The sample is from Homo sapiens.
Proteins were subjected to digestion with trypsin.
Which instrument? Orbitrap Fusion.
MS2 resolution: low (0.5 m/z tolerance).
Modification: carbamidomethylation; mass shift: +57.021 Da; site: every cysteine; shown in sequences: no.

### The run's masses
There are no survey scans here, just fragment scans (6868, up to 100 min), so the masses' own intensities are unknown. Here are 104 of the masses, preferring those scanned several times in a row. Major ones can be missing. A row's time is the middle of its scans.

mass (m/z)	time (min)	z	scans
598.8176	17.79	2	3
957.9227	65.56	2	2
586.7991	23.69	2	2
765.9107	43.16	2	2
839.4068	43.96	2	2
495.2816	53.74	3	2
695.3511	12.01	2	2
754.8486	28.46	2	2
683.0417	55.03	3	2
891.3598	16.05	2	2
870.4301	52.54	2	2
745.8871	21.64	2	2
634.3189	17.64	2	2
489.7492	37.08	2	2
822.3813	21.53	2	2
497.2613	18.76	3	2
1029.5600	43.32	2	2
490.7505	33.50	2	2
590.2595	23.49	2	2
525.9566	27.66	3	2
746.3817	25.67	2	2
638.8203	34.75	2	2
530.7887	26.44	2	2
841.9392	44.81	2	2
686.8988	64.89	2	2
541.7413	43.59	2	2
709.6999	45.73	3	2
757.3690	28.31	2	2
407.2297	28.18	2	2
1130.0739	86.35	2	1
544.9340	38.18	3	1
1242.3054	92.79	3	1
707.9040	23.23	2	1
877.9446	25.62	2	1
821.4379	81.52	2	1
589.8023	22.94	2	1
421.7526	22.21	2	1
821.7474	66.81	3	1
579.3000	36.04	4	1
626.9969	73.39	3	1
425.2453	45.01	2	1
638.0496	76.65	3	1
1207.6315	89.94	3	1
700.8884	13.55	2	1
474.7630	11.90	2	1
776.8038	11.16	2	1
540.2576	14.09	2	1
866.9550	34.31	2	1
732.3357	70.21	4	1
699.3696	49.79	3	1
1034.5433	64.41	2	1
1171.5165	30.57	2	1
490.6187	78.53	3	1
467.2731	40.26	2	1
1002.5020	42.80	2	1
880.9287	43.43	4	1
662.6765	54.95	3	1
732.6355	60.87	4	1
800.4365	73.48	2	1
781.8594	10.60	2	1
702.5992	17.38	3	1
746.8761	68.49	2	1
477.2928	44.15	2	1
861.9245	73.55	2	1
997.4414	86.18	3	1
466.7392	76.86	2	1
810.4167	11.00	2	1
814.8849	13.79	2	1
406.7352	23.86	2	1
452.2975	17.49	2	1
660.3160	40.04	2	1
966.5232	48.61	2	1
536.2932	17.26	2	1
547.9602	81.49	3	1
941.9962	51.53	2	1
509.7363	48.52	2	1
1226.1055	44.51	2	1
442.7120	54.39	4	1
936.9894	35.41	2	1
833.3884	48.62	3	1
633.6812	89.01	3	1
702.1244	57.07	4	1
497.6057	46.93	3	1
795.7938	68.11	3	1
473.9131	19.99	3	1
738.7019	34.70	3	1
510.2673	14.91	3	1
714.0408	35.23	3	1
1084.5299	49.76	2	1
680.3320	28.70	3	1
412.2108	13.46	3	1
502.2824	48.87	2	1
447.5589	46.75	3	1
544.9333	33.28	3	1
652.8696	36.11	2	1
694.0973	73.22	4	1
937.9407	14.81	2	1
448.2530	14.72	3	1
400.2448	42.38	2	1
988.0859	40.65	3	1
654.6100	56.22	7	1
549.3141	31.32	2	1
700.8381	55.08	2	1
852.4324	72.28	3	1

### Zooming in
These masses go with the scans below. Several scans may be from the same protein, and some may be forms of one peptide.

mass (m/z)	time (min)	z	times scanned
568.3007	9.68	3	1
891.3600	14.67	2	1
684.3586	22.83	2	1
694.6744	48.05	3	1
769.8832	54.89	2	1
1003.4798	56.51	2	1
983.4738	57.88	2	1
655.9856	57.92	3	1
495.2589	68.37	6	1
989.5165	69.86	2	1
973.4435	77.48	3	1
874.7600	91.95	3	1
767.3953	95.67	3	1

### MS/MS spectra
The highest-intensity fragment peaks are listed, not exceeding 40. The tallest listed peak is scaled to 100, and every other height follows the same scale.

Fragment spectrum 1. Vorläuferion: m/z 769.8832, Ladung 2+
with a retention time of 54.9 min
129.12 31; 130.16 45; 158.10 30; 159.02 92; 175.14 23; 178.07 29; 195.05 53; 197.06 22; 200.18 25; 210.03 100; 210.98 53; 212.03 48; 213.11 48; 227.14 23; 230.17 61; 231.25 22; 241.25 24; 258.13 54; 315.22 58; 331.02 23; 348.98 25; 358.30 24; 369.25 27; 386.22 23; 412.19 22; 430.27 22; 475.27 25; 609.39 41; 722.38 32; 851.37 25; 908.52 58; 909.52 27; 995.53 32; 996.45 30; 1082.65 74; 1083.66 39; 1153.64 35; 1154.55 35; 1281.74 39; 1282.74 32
Peak identities:
  175.14 y1 +R
  609.39 y5
  722.38 y6 +L
  851.37 y7 +E
  908.52 y8 +G
  995.53 y9 +S
  1082.65 y10 +S
  1153.64 y11 +A
  1281.74 y13 +GA
  258.13 b2 +WA
  315.22 b3 +G
  386.22 b4 +A
  158.10 y1-NH3
  369.25 b4-NH3
  230.17 a2
  358.30 y3-NH3 or a4
  909.52 y8 isotope
  1083.66 y10 isotope
  1282.74 y13 isotope
Proposed peptide: WAGAASSGELSFSLR
Match confidence: almost certain, 99%

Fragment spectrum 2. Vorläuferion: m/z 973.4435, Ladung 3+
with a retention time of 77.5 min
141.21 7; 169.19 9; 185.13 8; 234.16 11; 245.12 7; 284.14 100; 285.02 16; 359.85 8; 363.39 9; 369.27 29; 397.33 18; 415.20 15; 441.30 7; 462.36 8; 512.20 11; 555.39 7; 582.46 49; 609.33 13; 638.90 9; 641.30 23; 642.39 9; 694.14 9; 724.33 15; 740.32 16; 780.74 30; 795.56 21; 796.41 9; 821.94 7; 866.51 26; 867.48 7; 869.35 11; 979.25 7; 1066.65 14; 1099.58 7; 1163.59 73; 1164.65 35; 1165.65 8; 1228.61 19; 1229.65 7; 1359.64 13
Peak identities:
  1066.65 y9
  1359.64 y23++
  1163.59 b20++
Proposed peptide: ISPLHSSDFCPTNCHVNVMEVSYPK
Match confidence: about even, 60%

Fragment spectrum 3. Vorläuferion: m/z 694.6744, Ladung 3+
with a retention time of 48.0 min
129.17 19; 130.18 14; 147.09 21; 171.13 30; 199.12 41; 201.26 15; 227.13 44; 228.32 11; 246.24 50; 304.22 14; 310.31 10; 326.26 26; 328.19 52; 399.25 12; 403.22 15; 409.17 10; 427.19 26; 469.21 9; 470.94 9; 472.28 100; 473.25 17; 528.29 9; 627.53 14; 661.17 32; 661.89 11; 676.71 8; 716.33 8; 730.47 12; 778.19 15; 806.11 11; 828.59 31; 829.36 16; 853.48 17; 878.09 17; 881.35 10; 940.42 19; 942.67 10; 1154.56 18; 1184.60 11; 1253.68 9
Peak identities:
  828.59 y14++
  326.26 b3 +MPP
  427.19 b4 +T
  1253.68 b11
  627.53 b11++
  409.17 b4-H2O
  399.25 a4
Proposed peptide: MPPTCSPGLRRQDWAPGR
Match confidence: about even, 60%

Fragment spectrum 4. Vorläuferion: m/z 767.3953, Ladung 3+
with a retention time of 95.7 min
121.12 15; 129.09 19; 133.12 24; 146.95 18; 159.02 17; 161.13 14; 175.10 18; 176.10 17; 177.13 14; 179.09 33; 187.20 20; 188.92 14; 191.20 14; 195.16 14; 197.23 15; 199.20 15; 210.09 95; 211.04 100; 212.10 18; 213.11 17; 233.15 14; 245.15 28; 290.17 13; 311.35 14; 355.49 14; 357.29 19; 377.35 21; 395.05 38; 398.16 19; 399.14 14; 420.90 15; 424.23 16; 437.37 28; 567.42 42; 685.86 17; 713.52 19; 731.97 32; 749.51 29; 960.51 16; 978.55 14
Peak identities:
  146.95 y1 +K
  749.51 y6
  357.29 b3 +KDL
  179.09 b3++
  567.42 b5 +PL
  129.09 y1-H2O
  978.55 y8-H2O
  437.37 b4-NH3
Proposed peptide: KDLPLM(ox)PPPPDSCSM(ox)KLTIK
Match confidence: about even, 60%

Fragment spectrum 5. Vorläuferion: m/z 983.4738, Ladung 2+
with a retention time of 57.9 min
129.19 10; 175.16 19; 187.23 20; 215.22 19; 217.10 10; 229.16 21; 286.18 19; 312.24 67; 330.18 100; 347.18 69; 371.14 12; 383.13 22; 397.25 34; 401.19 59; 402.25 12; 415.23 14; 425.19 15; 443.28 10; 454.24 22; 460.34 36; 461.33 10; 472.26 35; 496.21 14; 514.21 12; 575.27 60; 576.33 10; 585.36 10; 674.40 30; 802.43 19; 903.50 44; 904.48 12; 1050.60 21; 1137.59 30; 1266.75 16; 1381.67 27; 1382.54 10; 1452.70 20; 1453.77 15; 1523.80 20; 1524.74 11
Peak identities:
  175.16 y1 +R
  347.18 y3 +GD
  460.34 y4 +I
  575.27 y5 +D
  674.40 y6 +V
  802.43 y7 +Q
  903.50 y8 +T
  1050.60 y9 +F
  1137.59 y10 +S
  1266.75 y11 +E
  1381.67 y12 +D
  1452.70 y13 +A
  1523.80 y14 +A
  229.16 b2 +ID
  330.18 b3 +T
  443.28 b4 +I
  514.21 b5 +A
  585.36 b6 +A
  312.24 b3-H2O
  425.19 b4-H2O
  496.21 b5-H2O
  415.23 a4
  461.33 y4 isotope
  576.33 y5 isotope
  904.48 y8 isotope
  1382.54 y12 isotope
  1453.77 y13 isotope
  1524.74 y14 isotope
Proposed peptide: IDTIAADESFTQVDIGDR
Match confidence: almost certain, 99%

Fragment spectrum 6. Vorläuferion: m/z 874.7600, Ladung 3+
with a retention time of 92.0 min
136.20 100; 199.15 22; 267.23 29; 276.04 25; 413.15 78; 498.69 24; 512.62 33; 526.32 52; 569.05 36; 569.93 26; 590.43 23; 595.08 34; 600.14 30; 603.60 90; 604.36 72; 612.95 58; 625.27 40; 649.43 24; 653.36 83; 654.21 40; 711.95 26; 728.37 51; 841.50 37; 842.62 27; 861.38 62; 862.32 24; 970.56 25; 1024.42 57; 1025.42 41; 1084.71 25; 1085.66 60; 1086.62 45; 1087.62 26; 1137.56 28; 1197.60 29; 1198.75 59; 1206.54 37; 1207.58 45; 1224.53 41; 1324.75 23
Peak identities:
  267.23 y5++
  413.15 y7++ +YE
  1024.42 y9 +KA
  1324.75 y12 +VSN
  1137.56 y21++
  728.37 b6
  841.50 b7 +I
  600.14 b17+++
  136.20 immonium Y
  1025.42 y9 isotope
Proposed peptide: DSFKHLIGGLDDVSNKAYEDAEAK
Match confidence: highly likely, 90%

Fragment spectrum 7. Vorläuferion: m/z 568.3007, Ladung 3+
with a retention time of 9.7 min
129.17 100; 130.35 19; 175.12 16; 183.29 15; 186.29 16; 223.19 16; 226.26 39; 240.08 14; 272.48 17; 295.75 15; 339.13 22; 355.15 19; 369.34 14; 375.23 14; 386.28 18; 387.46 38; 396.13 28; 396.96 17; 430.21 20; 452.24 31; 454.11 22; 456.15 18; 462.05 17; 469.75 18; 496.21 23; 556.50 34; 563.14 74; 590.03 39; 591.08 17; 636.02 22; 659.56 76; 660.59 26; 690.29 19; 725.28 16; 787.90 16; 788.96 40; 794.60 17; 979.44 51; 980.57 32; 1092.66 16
Peak identities:
  175.12 y1 +R
  452.24 y3 +YN
  690.29 y5 +TH
  396.13 y6++ +T
  979.44 y8 +ST
  1092.66 y9 +I
  659.56 y11++ +PQ
  787.90 y13++ +KE
  129.17 b2++ +KK
  386.28 b3 +E
  240.08 b2-NH3
  369.34 b3-NH3
  980.57 y8 isotope
Proposed peptide: KKEPQISTTTHYNR
Match confidence: almost certain, 99%

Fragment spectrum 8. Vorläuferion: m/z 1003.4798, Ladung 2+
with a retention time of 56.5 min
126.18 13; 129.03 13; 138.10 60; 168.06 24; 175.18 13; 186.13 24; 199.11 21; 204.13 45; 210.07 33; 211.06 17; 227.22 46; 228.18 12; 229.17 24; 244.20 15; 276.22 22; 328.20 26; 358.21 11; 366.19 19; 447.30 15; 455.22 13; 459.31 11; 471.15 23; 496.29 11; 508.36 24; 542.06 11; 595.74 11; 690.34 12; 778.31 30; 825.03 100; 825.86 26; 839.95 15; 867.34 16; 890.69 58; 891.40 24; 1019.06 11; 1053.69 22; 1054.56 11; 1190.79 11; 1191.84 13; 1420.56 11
Peak identities:
  175.18 y1 +R
  508.36 y4 +VSF
  1053.69 y9
  1190.79 y10 +H
  595.74 y10++
  1420.56 y12 +VM
  825.03 y14++ +PM
  890.69 y15++ +M
  227.22 b2 +II
  358.21 b3 +M
  455.22 b4 +P
  199.11 a2
Proposed peptide: IIMPMVMHTEAEDVSFR
Match confidence: almost certain, 99%

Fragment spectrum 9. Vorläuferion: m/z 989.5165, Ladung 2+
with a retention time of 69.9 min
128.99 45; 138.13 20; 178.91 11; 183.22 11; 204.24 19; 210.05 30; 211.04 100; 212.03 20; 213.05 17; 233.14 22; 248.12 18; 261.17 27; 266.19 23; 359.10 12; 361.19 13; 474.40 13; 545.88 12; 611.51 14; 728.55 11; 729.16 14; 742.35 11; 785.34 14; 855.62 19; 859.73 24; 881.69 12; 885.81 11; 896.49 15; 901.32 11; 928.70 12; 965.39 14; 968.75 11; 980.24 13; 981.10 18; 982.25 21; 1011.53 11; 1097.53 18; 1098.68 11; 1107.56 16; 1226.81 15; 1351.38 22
Peak identities:
  361.19 y2 +WR
  474.40 y3 +L
  611.51 y4 +H
  855.62 y6 +LM
  968.75 y7 +I
  1226.81 y9 +EE
  728.55 y11++ +TK
  859.73 y13++ +FD
  261.17 b2 +FL
  881.69 b7
  233.14 a2
Proposed peptide: FLFDTKEEILMHLWR
Match confidence: almost certain, 99%

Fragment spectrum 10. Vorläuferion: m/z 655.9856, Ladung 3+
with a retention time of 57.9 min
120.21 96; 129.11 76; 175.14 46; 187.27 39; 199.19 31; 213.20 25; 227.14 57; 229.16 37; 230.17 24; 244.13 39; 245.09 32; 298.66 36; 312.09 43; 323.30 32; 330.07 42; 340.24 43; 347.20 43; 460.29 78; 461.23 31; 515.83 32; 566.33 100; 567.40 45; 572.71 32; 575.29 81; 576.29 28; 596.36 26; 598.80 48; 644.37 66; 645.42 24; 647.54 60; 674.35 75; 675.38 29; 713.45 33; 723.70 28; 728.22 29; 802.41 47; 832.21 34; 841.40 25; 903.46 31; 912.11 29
Same neutral mass as scan 5, at another charge and at about the same time. The peaks in common include scan 5's b2, y1, y3, y4, y5, y6, y7 and y8.
Peak identities:
  175.14 y1 +R
  347.20 y3 +GD
  460.29 y4 +I
  575.29 y5 +D
  674.35 y6 +V
  802.41 y7 +Q
  903.46 y8 +T
  229.16 b2 +ID
  120.21 immonium F
  461.23 y4 isotope
  576.29 y5 isotope
  675.38 y6 isotope
Proposed peptide: IDTIAADESFTQVDIGDR
Match confidence: almost certain, 99%

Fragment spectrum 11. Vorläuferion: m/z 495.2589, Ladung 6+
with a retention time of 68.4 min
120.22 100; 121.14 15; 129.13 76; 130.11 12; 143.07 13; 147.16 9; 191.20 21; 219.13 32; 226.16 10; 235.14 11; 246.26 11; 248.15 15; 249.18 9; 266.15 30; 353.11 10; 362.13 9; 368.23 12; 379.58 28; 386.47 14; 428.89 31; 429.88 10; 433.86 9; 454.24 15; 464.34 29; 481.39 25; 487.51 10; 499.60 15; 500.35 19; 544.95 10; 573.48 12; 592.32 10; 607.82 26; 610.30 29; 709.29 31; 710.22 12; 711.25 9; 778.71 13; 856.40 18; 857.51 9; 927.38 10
Peak identities:
  246.26 y2 +AR
  226.16 b2 +KP
  481.39 b4 +RV
  464.34 b4-NH3
Proposed peptide: KPRVRGGAPDPSPGATATPGAPAQPSSPDAR
Match confidence: about even, 55%
Alternatives: KTTLTSHVLSHGESPRTSSSPPSSSASLK, less likely, 10%

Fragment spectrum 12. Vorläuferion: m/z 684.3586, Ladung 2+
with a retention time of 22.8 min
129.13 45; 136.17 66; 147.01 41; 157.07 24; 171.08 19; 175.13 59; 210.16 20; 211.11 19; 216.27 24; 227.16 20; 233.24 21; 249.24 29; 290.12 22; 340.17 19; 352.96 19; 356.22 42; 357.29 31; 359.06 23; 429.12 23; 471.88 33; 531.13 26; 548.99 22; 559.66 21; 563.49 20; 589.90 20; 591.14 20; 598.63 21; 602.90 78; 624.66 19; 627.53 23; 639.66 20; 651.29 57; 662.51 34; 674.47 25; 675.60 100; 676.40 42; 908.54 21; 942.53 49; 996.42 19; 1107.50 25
Peak identities:
  175.13 y1 +R
  157.07 y1-H2O
  356.22 y3-NH3
  210.16 b2-H2O
  340.17 b3-NH3
  129.13 a1
  675.60 precursor-H2O++
  136.17 immonium Y
Proposed peptide: RAEAIGYAYPTR
Match confidence: highly likely, 90%

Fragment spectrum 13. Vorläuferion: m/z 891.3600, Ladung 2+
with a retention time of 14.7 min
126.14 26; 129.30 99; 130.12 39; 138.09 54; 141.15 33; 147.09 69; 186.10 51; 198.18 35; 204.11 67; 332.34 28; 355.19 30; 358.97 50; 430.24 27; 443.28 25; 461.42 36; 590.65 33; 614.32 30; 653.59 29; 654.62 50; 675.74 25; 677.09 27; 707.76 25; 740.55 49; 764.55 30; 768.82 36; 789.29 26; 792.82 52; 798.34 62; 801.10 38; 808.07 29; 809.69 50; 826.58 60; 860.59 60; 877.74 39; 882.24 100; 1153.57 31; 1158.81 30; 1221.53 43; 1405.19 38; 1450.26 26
Peak identities:
  147.09 y1 +K
  332.34 y3 +GQ
  461.42 y4 +E
  798.34 y7 +HSL
  1450.26 b13
  443.28 y4-H2O
  882.24 precursor-H2O++
Proposed peptide: CNM(ox)SSDGSEHSLEGQK
Match confidence: highly likely, 90%

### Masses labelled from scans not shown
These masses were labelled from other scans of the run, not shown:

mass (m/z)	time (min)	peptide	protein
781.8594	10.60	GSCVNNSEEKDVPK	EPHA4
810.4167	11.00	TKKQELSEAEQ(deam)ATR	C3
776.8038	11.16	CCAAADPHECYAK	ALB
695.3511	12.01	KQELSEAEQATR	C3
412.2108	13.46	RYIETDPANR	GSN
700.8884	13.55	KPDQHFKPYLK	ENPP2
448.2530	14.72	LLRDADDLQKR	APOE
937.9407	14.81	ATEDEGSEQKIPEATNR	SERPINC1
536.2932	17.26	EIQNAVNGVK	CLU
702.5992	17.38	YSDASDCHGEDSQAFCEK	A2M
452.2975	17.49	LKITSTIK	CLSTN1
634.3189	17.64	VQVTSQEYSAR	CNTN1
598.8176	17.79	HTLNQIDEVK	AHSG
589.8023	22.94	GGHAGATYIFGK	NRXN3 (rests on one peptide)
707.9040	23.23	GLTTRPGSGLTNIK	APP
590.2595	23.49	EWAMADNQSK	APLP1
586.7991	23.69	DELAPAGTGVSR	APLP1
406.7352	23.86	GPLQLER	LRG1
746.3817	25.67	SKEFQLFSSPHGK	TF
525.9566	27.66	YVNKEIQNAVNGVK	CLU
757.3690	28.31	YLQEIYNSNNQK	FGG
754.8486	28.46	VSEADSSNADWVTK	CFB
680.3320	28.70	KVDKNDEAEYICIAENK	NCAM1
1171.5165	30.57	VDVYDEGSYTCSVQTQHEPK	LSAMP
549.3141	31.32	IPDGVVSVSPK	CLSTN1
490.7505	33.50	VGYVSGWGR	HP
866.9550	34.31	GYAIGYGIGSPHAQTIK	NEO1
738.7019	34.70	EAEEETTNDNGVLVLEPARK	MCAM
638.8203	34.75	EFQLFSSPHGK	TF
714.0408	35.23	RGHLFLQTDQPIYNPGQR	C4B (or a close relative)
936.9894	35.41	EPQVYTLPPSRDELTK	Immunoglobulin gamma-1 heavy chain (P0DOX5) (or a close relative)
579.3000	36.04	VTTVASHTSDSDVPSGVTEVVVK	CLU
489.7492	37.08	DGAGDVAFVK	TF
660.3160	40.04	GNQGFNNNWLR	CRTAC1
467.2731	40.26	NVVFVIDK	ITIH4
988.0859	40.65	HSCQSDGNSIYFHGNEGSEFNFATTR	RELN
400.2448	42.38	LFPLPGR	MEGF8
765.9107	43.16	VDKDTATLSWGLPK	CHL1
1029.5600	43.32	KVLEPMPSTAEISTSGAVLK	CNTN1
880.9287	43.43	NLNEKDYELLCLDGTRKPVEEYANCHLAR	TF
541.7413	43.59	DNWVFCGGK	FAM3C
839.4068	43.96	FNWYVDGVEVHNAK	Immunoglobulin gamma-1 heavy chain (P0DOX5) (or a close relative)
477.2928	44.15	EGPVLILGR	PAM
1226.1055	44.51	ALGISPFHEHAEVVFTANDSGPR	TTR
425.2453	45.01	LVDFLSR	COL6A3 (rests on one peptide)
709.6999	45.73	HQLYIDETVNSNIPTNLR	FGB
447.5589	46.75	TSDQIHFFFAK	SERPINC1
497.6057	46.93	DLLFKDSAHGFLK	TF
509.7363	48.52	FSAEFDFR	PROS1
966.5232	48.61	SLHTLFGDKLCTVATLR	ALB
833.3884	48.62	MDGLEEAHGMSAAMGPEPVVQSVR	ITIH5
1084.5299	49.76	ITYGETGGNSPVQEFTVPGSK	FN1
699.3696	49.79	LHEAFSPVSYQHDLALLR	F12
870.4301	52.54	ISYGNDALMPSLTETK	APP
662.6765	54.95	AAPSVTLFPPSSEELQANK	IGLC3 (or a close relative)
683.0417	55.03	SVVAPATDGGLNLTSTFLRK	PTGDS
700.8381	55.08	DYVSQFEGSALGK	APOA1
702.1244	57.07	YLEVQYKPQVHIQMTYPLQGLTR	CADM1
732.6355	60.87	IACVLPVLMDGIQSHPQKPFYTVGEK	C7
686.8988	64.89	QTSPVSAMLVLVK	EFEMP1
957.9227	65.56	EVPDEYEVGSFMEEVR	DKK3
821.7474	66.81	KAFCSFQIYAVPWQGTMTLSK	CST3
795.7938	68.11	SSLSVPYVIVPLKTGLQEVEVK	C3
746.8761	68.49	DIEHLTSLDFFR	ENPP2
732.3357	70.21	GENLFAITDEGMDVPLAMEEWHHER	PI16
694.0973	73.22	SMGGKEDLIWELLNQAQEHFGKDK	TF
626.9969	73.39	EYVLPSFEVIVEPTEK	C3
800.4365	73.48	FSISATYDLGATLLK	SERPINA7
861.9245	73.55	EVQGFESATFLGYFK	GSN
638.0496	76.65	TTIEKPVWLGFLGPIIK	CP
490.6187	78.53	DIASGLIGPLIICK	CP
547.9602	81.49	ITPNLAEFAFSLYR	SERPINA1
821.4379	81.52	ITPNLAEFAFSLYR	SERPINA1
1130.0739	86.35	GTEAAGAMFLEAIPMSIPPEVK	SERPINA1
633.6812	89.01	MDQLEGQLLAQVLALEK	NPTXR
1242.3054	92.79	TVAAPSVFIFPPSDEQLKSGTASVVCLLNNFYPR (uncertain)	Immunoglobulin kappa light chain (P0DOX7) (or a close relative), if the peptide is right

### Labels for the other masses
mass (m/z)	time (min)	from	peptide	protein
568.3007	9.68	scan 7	KKEPQISTTTHYNR	PTPRZ1
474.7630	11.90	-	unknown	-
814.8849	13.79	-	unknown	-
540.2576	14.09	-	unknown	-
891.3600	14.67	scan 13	CNM(ox)SSDGSEHSLEGQK	PTPRZ1
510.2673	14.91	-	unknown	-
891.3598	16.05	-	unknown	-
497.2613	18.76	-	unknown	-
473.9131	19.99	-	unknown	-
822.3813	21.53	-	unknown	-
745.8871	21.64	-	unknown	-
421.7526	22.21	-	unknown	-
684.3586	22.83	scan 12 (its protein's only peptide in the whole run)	RAEAIGYAYPTR	C16orf89 (rests on one peptide)
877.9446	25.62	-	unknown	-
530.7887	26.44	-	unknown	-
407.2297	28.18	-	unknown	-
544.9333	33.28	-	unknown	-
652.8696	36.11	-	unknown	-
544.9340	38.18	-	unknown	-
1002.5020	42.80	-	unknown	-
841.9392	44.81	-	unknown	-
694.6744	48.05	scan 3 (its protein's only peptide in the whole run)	MPPTCSPGLRRQDWAPGR (uncertain)	RUSC1, if the peptide is right (rests on one peptide)
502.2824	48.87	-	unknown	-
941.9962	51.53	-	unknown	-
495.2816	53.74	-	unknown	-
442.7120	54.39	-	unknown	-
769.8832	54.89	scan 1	WAGAASSGELSFSLR	NRXN2
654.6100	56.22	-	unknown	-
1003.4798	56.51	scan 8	IIMPMVMHTEAEDVSFR	NRXN3
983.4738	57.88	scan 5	IDTIAADESFTQVDIGDR	EPHA4
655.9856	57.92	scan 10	IDTIAADESFTQVDIGDR	EPHA4
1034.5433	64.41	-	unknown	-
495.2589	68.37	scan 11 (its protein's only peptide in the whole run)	KPRVRGGAPDPSPGATATPGAPAQPSSPDAR (uncertain)	ZBTB7A, if the peptide is right (rests on one peptide)
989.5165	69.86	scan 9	FLFDTKEEILMHLWR	CNDP1
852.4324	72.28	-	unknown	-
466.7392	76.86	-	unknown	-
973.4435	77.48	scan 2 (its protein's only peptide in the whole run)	ISPLHSSDFCPTNCHVNVMEVSYPK (uncertain)	PREX2, if the peptide is right (rests on one peptide)
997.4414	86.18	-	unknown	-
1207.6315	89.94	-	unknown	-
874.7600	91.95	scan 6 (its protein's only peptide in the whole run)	DSFKHLIGGLDDVSNKAYEDAEAK	PRKG1 (rests on one peptide)
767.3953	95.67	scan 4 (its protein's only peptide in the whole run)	KDLPLM(ox)PPPPDSCSM(ox)KLTIK (uncertain)	BLTP1, if the peptide is right (rests on one peptide)

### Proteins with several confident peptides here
- Scans 7 and 13: 2 peptides of Receptor-type tyrosine-protein phosphatase zeta (PTPRZ1, P23471). These scans cover residues 133-148 and 456-469 of its 2315 residues.